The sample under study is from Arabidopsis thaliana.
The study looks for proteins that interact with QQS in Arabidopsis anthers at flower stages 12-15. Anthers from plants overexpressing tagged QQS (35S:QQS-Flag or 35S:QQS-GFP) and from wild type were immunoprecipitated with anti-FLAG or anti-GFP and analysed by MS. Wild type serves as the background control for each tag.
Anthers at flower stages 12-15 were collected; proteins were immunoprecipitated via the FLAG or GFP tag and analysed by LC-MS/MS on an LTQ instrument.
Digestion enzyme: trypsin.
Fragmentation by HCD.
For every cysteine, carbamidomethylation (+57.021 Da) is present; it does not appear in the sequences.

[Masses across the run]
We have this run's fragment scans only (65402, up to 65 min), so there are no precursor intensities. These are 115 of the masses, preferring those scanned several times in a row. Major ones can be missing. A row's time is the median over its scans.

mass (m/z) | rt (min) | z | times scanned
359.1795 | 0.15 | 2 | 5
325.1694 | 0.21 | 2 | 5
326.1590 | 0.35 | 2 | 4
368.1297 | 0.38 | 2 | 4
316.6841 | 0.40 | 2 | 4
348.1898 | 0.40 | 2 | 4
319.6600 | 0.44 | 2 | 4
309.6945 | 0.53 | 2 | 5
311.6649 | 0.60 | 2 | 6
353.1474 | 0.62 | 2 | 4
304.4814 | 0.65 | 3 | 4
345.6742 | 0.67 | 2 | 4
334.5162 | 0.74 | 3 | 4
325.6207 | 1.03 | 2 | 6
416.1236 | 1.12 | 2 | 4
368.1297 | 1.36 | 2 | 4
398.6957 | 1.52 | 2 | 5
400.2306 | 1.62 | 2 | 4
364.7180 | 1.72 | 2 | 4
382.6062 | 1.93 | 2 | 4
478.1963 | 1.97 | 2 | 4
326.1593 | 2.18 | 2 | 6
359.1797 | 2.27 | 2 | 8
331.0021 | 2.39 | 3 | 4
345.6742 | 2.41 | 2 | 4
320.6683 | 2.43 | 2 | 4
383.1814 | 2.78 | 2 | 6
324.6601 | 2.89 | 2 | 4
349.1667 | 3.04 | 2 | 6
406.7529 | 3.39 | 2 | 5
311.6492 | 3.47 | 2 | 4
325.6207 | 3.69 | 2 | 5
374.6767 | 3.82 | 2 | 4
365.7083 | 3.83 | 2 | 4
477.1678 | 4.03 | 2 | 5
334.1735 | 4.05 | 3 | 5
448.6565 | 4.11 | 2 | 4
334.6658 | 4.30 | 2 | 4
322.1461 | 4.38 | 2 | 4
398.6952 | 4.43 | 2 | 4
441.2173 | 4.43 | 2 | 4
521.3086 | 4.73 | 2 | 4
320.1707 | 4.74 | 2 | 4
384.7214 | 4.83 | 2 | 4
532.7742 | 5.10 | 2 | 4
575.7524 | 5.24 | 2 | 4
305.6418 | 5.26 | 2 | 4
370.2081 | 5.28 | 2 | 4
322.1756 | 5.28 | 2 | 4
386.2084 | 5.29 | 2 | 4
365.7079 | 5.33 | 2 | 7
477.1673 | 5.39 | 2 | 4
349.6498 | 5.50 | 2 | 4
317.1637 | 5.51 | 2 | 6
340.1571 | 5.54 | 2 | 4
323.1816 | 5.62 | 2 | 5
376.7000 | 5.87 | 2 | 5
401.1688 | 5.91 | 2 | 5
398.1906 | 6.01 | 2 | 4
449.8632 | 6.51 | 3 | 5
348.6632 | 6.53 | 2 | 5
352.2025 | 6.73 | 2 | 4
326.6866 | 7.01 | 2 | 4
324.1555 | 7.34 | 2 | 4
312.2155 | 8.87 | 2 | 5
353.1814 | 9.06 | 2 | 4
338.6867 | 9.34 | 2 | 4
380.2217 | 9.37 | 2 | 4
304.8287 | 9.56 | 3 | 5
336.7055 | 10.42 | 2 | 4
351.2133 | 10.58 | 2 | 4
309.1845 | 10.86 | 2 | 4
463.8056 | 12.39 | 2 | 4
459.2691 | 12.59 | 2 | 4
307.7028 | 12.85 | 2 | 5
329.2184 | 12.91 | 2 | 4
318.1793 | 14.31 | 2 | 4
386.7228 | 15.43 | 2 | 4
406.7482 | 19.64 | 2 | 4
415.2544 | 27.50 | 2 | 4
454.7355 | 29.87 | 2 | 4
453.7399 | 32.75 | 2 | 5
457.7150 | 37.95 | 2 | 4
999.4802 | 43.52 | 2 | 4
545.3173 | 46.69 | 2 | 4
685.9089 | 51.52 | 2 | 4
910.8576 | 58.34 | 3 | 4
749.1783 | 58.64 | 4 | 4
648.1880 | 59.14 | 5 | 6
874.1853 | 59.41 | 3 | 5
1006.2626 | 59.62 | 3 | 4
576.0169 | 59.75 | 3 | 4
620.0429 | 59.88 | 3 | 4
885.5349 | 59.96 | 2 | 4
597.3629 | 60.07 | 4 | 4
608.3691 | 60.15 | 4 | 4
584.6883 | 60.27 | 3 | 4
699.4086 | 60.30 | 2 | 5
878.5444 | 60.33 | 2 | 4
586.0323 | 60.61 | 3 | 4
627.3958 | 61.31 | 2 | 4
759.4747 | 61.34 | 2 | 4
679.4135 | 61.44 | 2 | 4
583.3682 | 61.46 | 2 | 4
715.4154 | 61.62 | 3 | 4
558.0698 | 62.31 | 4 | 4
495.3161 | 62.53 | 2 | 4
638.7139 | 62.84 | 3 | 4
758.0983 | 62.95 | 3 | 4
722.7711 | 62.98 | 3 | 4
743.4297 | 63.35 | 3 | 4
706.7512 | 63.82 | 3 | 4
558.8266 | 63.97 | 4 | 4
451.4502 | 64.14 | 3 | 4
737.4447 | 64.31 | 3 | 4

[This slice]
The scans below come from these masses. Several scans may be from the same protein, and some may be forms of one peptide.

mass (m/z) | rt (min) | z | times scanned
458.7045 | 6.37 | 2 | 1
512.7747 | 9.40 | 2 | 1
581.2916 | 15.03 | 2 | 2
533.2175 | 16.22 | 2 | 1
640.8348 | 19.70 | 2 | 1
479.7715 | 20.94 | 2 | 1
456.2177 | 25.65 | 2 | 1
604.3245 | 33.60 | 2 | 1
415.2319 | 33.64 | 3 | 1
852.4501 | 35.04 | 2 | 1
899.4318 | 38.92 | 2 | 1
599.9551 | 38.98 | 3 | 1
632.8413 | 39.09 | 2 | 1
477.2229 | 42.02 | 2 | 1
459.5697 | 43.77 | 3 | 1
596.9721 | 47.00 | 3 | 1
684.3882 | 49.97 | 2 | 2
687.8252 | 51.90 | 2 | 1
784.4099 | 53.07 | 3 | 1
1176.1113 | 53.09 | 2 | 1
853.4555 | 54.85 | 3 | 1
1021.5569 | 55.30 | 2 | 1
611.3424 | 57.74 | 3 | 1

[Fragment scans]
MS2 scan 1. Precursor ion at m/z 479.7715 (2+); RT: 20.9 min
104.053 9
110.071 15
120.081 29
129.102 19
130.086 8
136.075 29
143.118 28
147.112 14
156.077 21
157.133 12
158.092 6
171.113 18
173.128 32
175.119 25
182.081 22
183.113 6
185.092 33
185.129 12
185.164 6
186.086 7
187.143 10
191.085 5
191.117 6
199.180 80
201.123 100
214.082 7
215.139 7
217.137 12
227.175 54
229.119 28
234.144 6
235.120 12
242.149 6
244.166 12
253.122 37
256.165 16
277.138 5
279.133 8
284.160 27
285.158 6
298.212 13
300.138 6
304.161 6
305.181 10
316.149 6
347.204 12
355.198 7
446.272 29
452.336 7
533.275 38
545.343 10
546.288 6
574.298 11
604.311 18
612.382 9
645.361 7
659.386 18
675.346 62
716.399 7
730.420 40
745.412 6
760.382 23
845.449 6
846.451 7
Assigned peaks:
175.119 y1 +R
347.204 y3 +AT
446.272 y4 +V
545.343 y5 +V
659.386 y6 +N
730.420 y7 +A
229.119 b2 +DI
158.092 y1-NH3
201.123 a2
285.158 internal-ANV
Top hit: DIANVVATR (99%)
Protein: Pseudouridine-5'-phosphate glycosidase (PUMY, Q84K35)

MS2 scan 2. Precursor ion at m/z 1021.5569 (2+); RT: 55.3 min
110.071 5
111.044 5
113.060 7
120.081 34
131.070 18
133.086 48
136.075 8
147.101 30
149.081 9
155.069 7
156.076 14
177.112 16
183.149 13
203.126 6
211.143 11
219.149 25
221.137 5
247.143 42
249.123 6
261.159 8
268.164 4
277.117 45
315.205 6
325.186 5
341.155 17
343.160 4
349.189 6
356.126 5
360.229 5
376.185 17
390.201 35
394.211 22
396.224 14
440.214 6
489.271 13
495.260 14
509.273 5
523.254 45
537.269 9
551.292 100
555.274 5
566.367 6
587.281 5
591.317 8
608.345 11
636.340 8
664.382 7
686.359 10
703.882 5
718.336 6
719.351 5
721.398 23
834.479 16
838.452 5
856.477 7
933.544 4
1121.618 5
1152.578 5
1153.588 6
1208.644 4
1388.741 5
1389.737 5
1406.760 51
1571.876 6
Assigned peaks:
156.076 y1 +H
341.155 y3 +GQ
551.292 y5 +PI
664.382 y6 +L
721.398 y7 +G
834.479 y8 +L
933.544 y9 +V
1121.618 y11 +TS
1406.760 y14 +PTS
703.882 y14++
247.143 b2 +FV
394.211 b3 +F
523.254 b4 +E
636.340 b5 +L
1388.741 y14-H2O
1389.737 y14-NH3
219.149 a2
495.260 a4
608.345 a5
183.149 internal-LP-CO
211.143 internal-LP
249.123 internal-FE-CO
268.164 internal-GLP
277.117 internal-FE
376.185 internal-VFE
390.201 internal-FEL
396.224 internal-PIGQ
489.271 internal-VFEL
110.071 imm. H
120.081 imm. F
Top hit: FVFELPTSTSVLGLPIGQH (99%)
Protein: NADH--cytochrome b5 reductase 1 (CBR1, Q9ZNT1)

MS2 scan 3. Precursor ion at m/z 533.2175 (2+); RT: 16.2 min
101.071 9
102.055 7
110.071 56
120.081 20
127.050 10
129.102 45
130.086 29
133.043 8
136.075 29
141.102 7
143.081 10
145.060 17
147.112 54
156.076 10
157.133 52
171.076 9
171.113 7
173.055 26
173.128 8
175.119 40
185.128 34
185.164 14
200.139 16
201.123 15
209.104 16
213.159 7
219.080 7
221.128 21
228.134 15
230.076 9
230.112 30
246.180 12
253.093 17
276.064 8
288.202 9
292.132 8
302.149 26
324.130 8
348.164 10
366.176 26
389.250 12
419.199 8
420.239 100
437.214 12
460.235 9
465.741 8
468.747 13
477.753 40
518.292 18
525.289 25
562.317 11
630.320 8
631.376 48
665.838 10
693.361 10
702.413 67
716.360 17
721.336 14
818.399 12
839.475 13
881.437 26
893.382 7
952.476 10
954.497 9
Assigned peaks:
147.112 y1 +K
246.180 y2 +V
721.336 y5 +CEW
893.382 y7 +GD
173.055 b2 +DG
230.076 b3 +G
129.102 y1-H2O
130.086 y1-NH3
145.060 a2
102.055 imm. E
133.043 imm. C(cam)
Top hit: DGGDCEWVK (90%)
Protein: Signal recognition particle 43 kDa protein, chloroplastic (CAO, O22265)

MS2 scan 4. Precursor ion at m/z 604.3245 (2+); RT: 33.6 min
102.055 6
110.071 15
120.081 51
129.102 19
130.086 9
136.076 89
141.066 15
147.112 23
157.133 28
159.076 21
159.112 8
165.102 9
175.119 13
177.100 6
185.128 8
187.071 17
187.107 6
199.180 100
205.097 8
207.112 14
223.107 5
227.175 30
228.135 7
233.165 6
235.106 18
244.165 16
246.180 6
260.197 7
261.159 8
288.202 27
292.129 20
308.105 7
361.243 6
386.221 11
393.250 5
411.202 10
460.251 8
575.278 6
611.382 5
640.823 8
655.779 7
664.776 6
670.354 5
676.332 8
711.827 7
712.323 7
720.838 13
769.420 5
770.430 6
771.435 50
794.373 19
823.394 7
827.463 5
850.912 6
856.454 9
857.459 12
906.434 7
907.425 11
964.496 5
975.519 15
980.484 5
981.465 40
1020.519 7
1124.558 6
Assigned peaks:
175.119 y1 +R
288.202 y2 +L
460.251 y4 +GD
575.278 y5 +D
676.332 y6 +T
823.394 y7 +F
981.465 y9 +GT
227.175 b2 +LI
906.434 y8-H2O
199.180 a2
120.081 imm. F
Top hit: LIGTFTDGDLR (90%)
Protein: Probable arabinose 5-phosphate isomerase (SETH3, Q9M1T1)
Likely interfering peptide: GEYSVNYFVK, 2+, precursor 603.30. Ions: y1 147.112, b2 187.071, y2 246.180, y3 393.250, y5 670.354, y6 769.420, y7 856.454

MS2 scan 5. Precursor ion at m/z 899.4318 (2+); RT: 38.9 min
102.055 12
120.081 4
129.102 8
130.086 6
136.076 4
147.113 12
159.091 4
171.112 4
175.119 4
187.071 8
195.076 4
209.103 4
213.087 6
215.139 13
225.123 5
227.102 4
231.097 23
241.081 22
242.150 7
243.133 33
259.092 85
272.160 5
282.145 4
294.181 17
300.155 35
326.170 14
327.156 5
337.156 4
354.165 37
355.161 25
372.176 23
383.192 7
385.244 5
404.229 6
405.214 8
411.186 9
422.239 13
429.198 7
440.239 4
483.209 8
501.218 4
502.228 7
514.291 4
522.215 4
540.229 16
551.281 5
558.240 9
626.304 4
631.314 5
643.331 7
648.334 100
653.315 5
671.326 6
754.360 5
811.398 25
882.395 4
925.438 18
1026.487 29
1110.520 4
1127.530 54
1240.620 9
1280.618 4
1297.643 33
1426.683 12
Assigned peaks:
147.113 y1 +K
294.181 y2 +F
422.239 y3 +Q
551.281 y4 +E
648.334 y5 +P
811.398 y6 +Y
925.438 y7 +N
1026.487 y8 +T
1127.530 y9 +T
1240.620 y10 +L
1297.643 y11 +G
1426.683 y12 +E
259.092 b2 +EE
372.176 b3 +L
501.218 b4 +E
558.240 b5 +G
671.326 b6 +L
129.102 y1-H2O
130.086 y1-NH3
404.229 y3-H2O
405.214 y3-NH3
631.314 y5-NH3
1280.618 y11-NH3
241.081 b2-H2O
354.165 b3-H2O
483.209 b4-H2O
540.229 b5-H2O
653.315 b6-H2O
754.360 b7-H2O
102.055 a1
231.097 a2
643.331 a6
171.112 internal-GL
187.071 internal-EG
215.139 internal-LT
225.123 internal-EL-H2O
227.102 internal-PE
243.133 internal-EL
272.160 internal-GLT
282.145 internal-LEG-H2O
300.155 internal-LEG
355.161 internal-PEQ
429.198 internal-ELEG
502.228 internal-PEQF
120.081 imm. F
136.076 imm. Y
Top hit: EELEGLTTNYPEQFK (99%)
Protein: NADH--cytochrome b5 reductase 1 (CBR1, Q9ZNT1)

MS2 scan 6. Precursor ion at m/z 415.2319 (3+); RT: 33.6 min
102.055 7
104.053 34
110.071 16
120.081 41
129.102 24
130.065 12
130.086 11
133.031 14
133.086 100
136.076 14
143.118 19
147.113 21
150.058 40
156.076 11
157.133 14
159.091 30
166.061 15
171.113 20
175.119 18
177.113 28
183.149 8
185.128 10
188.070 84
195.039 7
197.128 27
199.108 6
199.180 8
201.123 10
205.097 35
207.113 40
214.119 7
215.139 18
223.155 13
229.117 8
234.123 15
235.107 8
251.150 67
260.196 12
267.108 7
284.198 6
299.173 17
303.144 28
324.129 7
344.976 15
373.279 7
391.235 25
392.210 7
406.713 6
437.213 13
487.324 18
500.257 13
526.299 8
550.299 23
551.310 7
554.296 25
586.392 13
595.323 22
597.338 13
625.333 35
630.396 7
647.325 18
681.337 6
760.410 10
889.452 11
Assigned peaks:
175.119 y1 +R
500.257 y4 +STH
647.325 y5 +F
760.410 y6 +I
889.452 y7 +E
185.128 b2 +IA
157.133 a2
102.055 imm. E
110.071 imm. H
120.081 imm. F
Top hit: IAAVEIFSTHR (99%)
Protein: Uncharacterized protein (At4g37330, A0A654FWD7)

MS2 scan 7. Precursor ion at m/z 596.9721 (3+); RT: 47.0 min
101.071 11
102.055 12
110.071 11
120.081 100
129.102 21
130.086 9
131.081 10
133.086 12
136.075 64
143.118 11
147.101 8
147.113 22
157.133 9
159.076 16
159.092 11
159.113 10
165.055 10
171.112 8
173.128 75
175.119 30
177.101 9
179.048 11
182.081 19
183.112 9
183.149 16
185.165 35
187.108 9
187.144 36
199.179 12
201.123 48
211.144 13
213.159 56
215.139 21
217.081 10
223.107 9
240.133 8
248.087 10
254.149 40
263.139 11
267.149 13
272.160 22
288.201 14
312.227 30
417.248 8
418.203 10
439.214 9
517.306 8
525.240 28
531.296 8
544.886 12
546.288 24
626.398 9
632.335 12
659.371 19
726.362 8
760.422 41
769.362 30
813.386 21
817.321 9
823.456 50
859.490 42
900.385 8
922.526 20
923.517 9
Assigned peaks:
175.119 y1 +R
288.201 y2 +L
417.248 y3 +E
546.288 y4 +E
659.371 y5 +L
760.422 y6 +T
859.490 y7 +V
201.123 b2 +SL
817.321 b8
183.112 b2-H2O
173.128 a2
102.055 imm. E
Top hit: SLDTDNNGIVTLEELR (99%)
Protein: Calcium-dependent protein kinase 3 (CPK3, Q42479)

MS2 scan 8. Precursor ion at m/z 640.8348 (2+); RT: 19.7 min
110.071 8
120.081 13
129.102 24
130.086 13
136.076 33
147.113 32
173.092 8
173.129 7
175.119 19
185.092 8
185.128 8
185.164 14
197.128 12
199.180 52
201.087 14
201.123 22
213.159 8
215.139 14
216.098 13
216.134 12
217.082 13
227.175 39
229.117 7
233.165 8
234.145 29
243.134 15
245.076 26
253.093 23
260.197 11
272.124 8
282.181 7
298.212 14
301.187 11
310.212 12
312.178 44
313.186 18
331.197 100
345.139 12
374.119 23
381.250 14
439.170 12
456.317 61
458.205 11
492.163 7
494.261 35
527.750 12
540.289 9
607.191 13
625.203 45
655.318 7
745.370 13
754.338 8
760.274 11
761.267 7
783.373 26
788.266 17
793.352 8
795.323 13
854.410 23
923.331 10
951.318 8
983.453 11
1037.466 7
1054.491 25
Assigned peaks:
175.119 y1 +R
312.178 y2 +H
540.289 y4 +LD
655.318 y5 +D
783.373 y7 +GA
854.410 y8 +A
983.453 y9 +E
1054.491 y10 +A
527.750 y10++
227.175 b2 +LL
298.212 b3 +A
1037.466 y10-NH3
199.180 a2
272.124 internal-AEA
110.071 imm. H
Top hit: LLAEAGADLDHR (99%)
Protein: Signal recognition particle 43 kDa protein, chloroplastic (CAO, O22265)

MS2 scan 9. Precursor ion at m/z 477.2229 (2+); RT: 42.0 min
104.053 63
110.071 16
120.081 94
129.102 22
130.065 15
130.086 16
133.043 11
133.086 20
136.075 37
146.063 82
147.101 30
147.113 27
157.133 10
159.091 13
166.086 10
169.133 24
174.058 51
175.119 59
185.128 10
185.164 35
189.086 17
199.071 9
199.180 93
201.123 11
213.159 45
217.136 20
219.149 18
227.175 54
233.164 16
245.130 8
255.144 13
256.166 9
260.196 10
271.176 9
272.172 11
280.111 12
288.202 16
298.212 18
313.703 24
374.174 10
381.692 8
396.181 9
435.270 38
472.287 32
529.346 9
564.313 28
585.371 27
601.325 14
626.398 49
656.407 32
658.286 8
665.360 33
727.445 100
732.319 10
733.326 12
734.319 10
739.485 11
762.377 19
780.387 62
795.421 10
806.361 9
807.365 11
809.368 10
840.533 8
Assigned peaks:
175.119 y1 +R
288.202 y2 +L
435.270 y3 +F
564.313 y4 +E
665.360 y5 +T
780.387 y6 +D
174.058 b1 +(+42.01)-M
271.176 y2-NH3
762.377 y6-H2O
381.692 y6-H2O++
146.063 a1
104.053 imm. M
120.081 imm. F
Top hit: (+42.01)-MDTEFLR (99%)
Protein: NADH--cytochrome b5 reductase 1 (CBR1, Q9ZNT1)

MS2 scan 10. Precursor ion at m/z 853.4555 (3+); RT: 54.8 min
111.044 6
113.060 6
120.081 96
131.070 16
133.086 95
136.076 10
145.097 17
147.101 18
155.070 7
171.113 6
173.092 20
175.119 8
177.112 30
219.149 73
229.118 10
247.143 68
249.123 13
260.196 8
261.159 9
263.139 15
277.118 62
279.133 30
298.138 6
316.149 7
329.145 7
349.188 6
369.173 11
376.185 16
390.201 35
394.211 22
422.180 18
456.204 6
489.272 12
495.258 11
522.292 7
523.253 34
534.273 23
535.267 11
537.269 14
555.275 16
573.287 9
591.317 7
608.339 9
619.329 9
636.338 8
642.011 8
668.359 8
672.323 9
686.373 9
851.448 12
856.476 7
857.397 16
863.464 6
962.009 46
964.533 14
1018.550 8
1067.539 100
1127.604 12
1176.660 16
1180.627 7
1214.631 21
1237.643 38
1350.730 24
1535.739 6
Against scan 2, this peptide measures about 516.25 Da heavier. The peaks in common include scan 2's b2, b3, b4 and b5. Shifted by that mass: scan 2's y1 to 672.323 (y5 here), y3 to 857.397 (y7 here), y5 to 1067.539 (y9 here), y6 to 1180.627 (y10 here), y7 to 1237.643 (y11 here).
Assigned peaks:
175.119 y1 +R
422.180 y3 +SC
535.267 y4 +I
672.323 y5 +H
857.397 y7 +GQ
1067.539 y9 +PI
534.273 y9++
1180.627 y10 +L
1237.643 y11 +G
619.329 y11++
1350.730 y12 +L
962.009 y18++
1018.550 y19++ +L
247.143 b2 +FV
394.211 b3 +F
523.253 b4 +E
636.338 b5 +L
219.149 a2
495.258 a4
608.339 a5
171.113 internal-LG
249.123 internal-FE-CO
277.118 internal-FE
376.185 internal-VFE
390.201 internal-FEL
489.272 internal-VFEL
573.287 internal-PTSTSV
120.081 imm. F
Top hit: FVFELPTSTSVLGLPIGQHISCR (99%)
Protein: NADH--cytochrome b5 reductase 1 (CBR1, Q9ZNT1)
Likely interfering peptide: TASSFSYLDTLFDLK, 2+, precursor 854.43. Ions: b2 173.092, y2 260.196, y4 522.292, y7 851.448, y8 964.533, y9 1127.604, y10 1214.631

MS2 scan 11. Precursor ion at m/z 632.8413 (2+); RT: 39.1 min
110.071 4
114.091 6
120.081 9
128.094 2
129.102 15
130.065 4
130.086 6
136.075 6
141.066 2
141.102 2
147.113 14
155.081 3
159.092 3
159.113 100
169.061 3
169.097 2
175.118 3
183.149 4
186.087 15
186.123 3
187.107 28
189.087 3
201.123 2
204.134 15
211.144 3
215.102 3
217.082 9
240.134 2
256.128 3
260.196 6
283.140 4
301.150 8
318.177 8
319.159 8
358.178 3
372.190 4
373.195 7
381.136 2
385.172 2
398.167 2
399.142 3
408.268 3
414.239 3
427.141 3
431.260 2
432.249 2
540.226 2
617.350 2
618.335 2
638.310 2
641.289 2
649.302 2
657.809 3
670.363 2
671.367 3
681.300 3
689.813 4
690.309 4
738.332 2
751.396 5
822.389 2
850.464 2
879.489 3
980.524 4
Assigned peaks:
147.113 y1 +K
260.196 y2 +L
879.489 y7
980.524 y8 +T
186.087 b2 +AN
129.102 y1-H2O
130.086 y1-NH3
169.061 b2-NH3
136.075 imm. Y
Top hit: ANVTYDDILLK (80%); alternatively something else (20%)
Protein: NADH--cytochrome b5 reductase 1 (CBR1, Q9ZNT1), if the peptide is right

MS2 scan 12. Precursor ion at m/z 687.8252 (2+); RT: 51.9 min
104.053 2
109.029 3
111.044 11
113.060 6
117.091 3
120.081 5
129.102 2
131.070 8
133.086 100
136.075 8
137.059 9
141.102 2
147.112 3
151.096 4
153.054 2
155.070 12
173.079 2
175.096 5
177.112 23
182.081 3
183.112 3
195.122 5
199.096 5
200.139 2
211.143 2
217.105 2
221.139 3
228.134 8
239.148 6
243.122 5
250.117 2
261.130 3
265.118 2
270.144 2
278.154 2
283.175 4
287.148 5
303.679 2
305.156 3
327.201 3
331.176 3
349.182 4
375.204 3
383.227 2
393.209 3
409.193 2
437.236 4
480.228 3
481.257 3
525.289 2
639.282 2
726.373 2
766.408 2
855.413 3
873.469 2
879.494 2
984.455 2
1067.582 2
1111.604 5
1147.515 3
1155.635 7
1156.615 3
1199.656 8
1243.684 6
Assigned peaks:
147.112 y1 +K
278.154 y2 +M
409.193 y3 +M
480.228 y4 +A
726.373 y6 +FV
855.413 y7 +E
984.455 y8 +E
1147.515 y9 +Y
228.134 b2 +IN
129.102 y1-H2O
261.130 y2-NH3
200.139 a2
104.053 imm. M
120.081 imm. F
136.075 imm. Y
Top hit: INYEEFVAMMK (90%)
Protein: Calcium-dependent protein kinase 3 (CPK3, Q42479)

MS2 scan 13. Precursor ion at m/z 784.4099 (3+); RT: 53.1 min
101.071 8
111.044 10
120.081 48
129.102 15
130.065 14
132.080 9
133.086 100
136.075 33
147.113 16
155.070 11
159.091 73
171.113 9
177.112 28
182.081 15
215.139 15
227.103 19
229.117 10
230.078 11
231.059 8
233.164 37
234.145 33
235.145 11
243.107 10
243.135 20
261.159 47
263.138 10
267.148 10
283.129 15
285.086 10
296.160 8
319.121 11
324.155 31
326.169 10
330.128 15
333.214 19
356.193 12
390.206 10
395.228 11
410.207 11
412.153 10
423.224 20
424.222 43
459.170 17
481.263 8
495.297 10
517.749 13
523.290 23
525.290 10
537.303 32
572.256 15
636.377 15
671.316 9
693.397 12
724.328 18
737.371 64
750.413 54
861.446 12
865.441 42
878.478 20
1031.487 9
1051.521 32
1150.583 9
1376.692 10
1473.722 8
Assigned peaks:
147.113 y1 +K
234.145 y2 +S
333.214 y3 +V
537.303 y5 +GF
693.397 y7 +GV
865.441 y9 +DG
1051.521 y10 +W
1150.583 y11 +V
1376.692 y13 +PE
1473.722 y14 +P
737.371 y14++
261.159 b2 +IF
424.222 b3 +Y
523.290 b4 +V
636.377 b5 +L
750.413 b6 +N
878.478 b7 +Q
129.102 y1-H2O
517.749 y10-NH3++
861.446 b7-NH3
233.164 a2
495.297 a4
227.103 internal-PE
229.117 internal-EV
230.078 internal-DGG
235.145 internal-YV-CO
243.107 internal-NQ
263.138 internal-YV
324.155 internal-PPE
326.169 internal-PEV
356.193 internal-LNQ
410.207 internal-FYV
423.224 internal-PPEV
724.328 internal-PPEVWD
101.071 imm. Q
120.081 imm. F
136.075 imm. Y
159.091 imm. W
Top hit: IFYVLNQPPEVWDGGVGFVSK (99%)
Protein: NADH--cytochrome b5 reductase 1 (CBR1, Q9ZNT1)

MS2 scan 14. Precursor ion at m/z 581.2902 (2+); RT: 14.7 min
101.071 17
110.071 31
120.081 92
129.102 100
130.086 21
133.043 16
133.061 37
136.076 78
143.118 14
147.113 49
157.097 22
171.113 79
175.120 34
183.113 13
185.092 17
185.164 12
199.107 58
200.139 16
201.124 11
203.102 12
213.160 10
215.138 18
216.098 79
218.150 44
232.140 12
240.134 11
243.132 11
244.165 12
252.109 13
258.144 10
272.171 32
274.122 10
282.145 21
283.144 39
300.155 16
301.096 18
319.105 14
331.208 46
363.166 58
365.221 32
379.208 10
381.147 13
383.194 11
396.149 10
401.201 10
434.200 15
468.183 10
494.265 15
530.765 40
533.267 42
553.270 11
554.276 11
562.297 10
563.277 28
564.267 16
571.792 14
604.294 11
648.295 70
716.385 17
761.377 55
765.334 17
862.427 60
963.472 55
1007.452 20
Assigned peaks:
175.120 y1 +R
232.140 y2 +G
331.208 y3 +V
533.267 y5 +SD
648.295 y6 +D
761.377 y7 +L
862.427 y8 +T
963.472 y9 +T
530.765 y10++ +P
199.107 b2 +TP
300.155 b3 +T
401.201 b4 +T
282.145 b3-H2O
383.194 b4-H2O
171.113 a2
Top hit: TPTTLDSDVGR (99%)
Protein: NADH--cytochrome b5 reductase 1 (CBR1, Q9ZNT1)

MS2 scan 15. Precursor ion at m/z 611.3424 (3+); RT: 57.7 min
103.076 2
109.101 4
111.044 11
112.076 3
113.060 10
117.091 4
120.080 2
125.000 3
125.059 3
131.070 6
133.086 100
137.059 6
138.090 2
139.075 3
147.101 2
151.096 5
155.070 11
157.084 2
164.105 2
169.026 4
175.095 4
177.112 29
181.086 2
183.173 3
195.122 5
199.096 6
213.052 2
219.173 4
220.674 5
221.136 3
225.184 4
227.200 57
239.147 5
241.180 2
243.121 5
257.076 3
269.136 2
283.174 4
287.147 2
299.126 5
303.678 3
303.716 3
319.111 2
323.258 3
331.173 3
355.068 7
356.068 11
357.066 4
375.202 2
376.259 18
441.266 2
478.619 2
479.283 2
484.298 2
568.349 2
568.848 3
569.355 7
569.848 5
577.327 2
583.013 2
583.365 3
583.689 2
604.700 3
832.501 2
Assigned peaks: nothing assigned
Top hit: unknown

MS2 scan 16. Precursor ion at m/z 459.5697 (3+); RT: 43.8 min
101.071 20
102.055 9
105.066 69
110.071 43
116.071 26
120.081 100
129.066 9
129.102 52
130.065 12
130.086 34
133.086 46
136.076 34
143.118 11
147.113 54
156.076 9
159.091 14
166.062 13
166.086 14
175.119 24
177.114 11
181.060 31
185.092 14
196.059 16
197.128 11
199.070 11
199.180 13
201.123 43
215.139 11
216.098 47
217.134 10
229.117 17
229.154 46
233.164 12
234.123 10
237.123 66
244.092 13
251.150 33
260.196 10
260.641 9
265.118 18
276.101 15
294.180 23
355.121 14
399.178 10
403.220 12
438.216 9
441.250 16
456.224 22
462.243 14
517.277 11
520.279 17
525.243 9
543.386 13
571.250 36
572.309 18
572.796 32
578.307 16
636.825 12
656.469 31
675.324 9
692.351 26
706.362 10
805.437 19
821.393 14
Assigned peaks:
147.113 y1 +K
294.180 y2 +F
441.250 y3 +F
578.307 y4 +H
692.351 y5 +N
805.437 y6 +L
403.220 y6++
517.277 y8++ +DL
216.098 b2 +SQ
129.102 y1-H2O
130.086 y1-NH3
675.324 y5-NH3
572.796 y9-NH3++
636.825 y10-NH3++
199.070 b2-NH3
399.178 internal-NHF
101.071 imm. Q
110.071 imm. H
120.081 imm. F
Top hit: SQQDLLNHFFK (99%)
Protein: Probable arabinose 5-phosphate isomerase (SETH3, Q9M1T1)

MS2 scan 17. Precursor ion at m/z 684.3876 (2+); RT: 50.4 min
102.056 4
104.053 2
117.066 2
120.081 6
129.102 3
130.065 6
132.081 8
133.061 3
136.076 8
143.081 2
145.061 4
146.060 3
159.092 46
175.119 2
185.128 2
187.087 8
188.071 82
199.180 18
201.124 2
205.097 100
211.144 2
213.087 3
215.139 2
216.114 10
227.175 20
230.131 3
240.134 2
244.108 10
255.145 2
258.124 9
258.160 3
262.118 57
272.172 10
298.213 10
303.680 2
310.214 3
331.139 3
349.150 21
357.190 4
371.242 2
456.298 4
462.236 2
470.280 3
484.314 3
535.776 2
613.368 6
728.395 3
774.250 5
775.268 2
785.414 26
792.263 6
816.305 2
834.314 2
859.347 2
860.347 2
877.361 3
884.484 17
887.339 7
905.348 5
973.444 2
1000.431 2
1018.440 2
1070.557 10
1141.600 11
Assigned peaks:
175.119 y1 +R
272.172 y2 +P
371.242 y3 +V
613.368 y5 +EI
728.395 y6 +D
785.414 y7 +G
884.484 y8 +V
1070.557 y9 +W
1141.600 y10 +A
227.175 b2 +LL
298.213 b3 +A
255.145 y2-NH3
199.180 a2
310.214 internal-IVP
357.190 internal-AWV
470.280 internal-LAWV
102.056 imm. E
159.092 imm. W
Top hit: LLAWVGDEIVPR (99%)
Protein: Branched-chain-amino-acid aminotransferase-like protein 2 (At5g27410, Q9ASR4)

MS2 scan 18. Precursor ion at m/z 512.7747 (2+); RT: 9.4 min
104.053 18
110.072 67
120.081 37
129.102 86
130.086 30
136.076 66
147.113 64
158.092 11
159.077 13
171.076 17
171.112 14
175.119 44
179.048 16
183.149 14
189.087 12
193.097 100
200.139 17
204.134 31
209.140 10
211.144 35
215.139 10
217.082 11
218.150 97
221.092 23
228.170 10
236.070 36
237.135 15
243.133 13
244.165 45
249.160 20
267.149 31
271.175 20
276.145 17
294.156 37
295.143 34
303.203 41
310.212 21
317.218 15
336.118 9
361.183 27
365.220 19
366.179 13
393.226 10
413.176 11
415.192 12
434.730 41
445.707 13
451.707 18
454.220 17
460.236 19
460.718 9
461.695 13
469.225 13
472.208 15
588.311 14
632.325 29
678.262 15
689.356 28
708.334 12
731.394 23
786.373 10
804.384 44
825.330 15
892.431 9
Assigned peaks:
147.113 y1 +K
218.150 y2 +A
317.218 y3 +V
632.325 y6 +AED
731.394 y7 +V
434.730 y8++ +H
294.156 b3 +GVH
393.226 b4 +V
708.334 b7 +AED
130.086 y1-NH3
200.139 y2-H2O
276.145 b3-H2O
129.102 a2
110.072 imm. H
Top hit: GVHVAEDVAK (99%)
Protein: Signal recognition particle 43 kDa protein, chloroplastic (CAO, O22265)

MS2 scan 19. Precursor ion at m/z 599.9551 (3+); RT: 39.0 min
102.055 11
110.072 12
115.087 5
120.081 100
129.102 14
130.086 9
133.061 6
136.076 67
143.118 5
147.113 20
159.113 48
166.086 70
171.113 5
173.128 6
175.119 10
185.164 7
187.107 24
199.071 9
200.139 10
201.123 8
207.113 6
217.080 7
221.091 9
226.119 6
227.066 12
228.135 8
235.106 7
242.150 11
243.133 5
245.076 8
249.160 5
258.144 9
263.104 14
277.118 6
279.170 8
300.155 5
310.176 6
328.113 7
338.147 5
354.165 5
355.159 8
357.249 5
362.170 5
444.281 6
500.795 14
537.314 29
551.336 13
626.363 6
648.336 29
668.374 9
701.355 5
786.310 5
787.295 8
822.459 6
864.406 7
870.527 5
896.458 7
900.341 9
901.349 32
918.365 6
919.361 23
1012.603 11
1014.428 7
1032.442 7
Assigned peaks:
147.113 y1 +K
648.336 y5
129.102 y1-H2O
130.086 y1-NH3
354.165 b3-H2O
102.055 a1
300.155 internal-LEG
355.159 internal-PEQ
120.081 imm. F
136.076 imm. Y
Top hit: EELEGLTTNYPEQFK (60%); alternatively something else (40%)
Protein: NADH--cytochrome b5 reductase 1 (CBR1, Q9ZNT1), if the peptide is right

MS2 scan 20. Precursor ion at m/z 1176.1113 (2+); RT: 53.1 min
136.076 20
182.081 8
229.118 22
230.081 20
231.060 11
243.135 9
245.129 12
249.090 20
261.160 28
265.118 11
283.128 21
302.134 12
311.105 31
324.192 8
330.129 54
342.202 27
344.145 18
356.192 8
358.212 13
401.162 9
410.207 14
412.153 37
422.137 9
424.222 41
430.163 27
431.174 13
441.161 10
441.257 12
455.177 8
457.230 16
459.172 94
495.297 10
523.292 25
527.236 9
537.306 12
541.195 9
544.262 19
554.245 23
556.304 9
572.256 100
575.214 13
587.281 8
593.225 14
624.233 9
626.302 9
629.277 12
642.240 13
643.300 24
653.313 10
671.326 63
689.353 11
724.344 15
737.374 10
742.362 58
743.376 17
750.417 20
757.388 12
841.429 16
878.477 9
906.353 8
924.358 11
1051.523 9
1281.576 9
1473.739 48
Same neutral mass as scan 13, in a different charge state and at about the same time. The peaks in common include scan 13's b3, b4, b6, b7, y5, y10, y14 and y14++.
Assigned peaks:
537.306 y5
1051.523 y10
1473.739 y14
737.374 y14++
261.160 b2 +IF
424.222 b3 +Y
523.292 b4 +V
750.417 b6 +LN
878.477 b7 +Q
495.297 a4
136.076 imm. Y
Top hit: IFYVLNQPPEVWDGGVGFVSK (90%)
Protein: NADH--cytochrome b5 reductase 1 (CBR1, Q9ZNT1)

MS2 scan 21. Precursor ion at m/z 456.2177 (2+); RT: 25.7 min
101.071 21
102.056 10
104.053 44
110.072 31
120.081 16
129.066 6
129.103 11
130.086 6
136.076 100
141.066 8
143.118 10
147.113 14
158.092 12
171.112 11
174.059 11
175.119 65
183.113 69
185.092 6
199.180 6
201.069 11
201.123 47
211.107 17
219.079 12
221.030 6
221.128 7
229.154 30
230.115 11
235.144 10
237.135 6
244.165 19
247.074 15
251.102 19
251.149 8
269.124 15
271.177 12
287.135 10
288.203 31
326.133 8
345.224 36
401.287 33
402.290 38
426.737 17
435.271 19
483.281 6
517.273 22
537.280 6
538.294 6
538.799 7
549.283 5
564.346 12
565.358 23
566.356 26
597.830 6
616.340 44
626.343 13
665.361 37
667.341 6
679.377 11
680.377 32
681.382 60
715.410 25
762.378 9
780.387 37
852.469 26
Compared with scan 9, the neutral mass is about 42.01 Da lighter. Recurring here: scan 9's y1, y2, y3, y5 and y6.
Assigned peaks:
175.119 y1 +R
288.203 y2 +L
435.271 y3 +F
665.361 y5 +TE
780.387 y6 +D
247.074 b2 +MD
158.092 y1-NH3
271.177 y2-NH3
762.378 y6-H2O
219.079 a2
102.056 imm. E
104.053 imm. M
120.081 imm. F
Top hit: MDTEFLR (98%)
Protein: NADH--cytochrome b5 reductase 1 (CBR1, Q9ZNT1)

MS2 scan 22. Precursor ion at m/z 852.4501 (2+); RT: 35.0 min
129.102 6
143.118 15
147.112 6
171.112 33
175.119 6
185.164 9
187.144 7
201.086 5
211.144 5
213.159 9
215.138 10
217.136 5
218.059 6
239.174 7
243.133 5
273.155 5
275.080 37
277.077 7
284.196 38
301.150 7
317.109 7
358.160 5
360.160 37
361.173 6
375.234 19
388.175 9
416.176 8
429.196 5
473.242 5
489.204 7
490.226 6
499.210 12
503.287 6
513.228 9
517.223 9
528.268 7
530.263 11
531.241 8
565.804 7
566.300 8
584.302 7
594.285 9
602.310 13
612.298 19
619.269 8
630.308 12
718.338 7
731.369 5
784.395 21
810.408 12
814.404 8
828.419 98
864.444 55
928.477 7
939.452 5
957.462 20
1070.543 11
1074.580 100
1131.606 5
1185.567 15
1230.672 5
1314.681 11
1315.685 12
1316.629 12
Assigned peaks:
147.112 y1 +K
864.444 y7
1074.580 y9 +PI
1230.672 y11 +GV
215.138 b2 +LT
531.241 b6
630.308 b7 +V
129.102 y1-H2O
513.228 b6-H2O
612.298 b7-H2O
187.144 a2
602.310 a7
301.150 internal-GSGV
317.109 internal-DGSG
490.226 internal-PTYQ
619.269 internal-PTYQE
718.338 internal-PTYQEV
Top hit: LTDGSGVPIPTYQEVK (90%)
Protein: Branched-chain-amino-acid aminotransferase-like protein 2 (At5g27410, Q9ASR4)

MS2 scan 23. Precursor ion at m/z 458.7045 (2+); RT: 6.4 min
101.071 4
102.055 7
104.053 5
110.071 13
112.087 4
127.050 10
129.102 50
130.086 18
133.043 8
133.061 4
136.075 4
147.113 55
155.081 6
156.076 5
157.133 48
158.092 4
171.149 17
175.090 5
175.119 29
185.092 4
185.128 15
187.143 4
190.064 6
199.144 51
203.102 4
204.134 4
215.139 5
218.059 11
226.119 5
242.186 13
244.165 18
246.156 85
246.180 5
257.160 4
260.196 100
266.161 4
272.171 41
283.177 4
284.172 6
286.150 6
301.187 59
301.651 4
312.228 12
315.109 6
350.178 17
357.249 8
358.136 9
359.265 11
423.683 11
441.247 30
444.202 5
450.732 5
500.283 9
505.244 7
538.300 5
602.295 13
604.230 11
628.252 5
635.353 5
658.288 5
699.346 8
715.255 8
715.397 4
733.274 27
Assigned peaks:
147.113 y1 +K
505.244 y4 +PM(+15.99)N
602.295 y5 +P
301.651 y5++
699.346 y6 +P
350.178 y6++
218.059 b2 +CG
315.109 b3 +P
129.102 y1-H2O
130.086 y1-NH3
441.247 y4-CH4SO
538.300 y5-CH4SO
635.353 y6-CH4SO
133.043 a1
190.064 a2
104.053 imm. M
Top hit: CGPPPM(+15.99)NK (98%)
Protein: NADH--cytochrome b5 reductase 1 (CBR1, Q9ZNT1)

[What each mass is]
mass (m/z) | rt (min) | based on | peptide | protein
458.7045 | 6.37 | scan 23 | CGPPPM(+15.99)NK | CBR1
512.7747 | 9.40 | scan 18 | GVHVAEDVAK | CAO
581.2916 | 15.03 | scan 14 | TPTTLDSDVGR | CBR1
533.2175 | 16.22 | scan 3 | DGGDCEWVK | CAO
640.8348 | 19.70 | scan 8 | LLAEAGADLDHR | CAO
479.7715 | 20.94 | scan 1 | DIANVVATR | PUMY
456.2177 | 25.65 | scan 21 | MDTEFLR | CBR1
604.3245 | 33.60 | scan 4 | LIGTFTDGDLR | SETH3
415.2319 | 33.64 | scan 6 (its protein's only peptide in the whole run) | IAAVEIFSTHR | Uncharacterized protein (A0A654FWD7) (rests on one peptide)
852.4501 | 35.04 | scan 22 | LTDGSGVPIPTYQEVK | At5g27410
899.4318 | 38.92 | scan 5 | EELEGLTTNYPEQFK | CBR1
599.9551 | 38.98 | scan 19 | EELEGLTTNYPEQFK (uncertain) | CBR1, if the peptide is right
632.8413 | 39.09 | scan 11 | ANVTYDDILLK (uncertain) | CBR1, if the peptide is right
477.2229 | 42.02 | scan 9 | (+42.01)-MDTEFLR | CBR1
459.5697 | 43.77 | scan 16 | SQQDLLNHFFK | SETH3
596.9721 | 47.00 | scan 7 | SLDTDNNGIVTLEELR | CPK3
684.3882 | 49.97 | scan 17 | LLAWVGDEIVPR | At5g27410
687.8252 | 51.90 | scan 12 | INYEEFVAMMK | CPK3
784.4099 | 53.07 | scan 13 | IFYVLNQPPEVWDGGVGFVSK | CBR1
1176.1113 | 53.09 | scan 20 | IFYVLNQPPEVWDGGVGFVSK | CBR1
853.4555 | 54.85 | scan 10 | FVFELPTSTSVLGLPIGQHISCR | CBR1
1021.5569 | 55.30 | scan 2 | FVFELPTSTSVLGLPIGQH | CBR1
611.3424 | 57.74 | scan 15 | unassigned | -

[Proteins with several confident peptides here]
- Scans 2, 5, 9, 10, 13, 14, 20, 21 and 23: 7 peptides of NADH--cytochrome b5 reductase 1 (CBR1, Q9ZNT1). These scans cover residues 1-7, 65-87, 101-111, 201-236 and 255-262 of its 281 residues. Scans 11 and 19 may belong here too.
- Scans 3, 8 and 18: 3 peptides of Signal recognition particle 43 kDa protein, chloroplastic (CAO, O22265). These scans cover residues 178-189 and 293-311 of its 373 residues.
- Scans 4 and 16: 2 peptides of Probable arabinose 5-phosphate isomerase (SETH3, Q9M1T1). These scans cover residues 40-50 and 268-278 of its 350 residues.
- Scans 7 and 12: 2 peptides of Calcium-dependent protein kinase 3 (CPK3, Q42479). These scans cover residues 390-405 and 506-516 of its 529 residues.
- Scans 17 and 22: 2 peptides of Branched-chain-amino-acid aminotransferase-like protein 2 (At5g27410, Q9ASR4). These scans cover residues 259-270 and 538-553 of its 559 residues.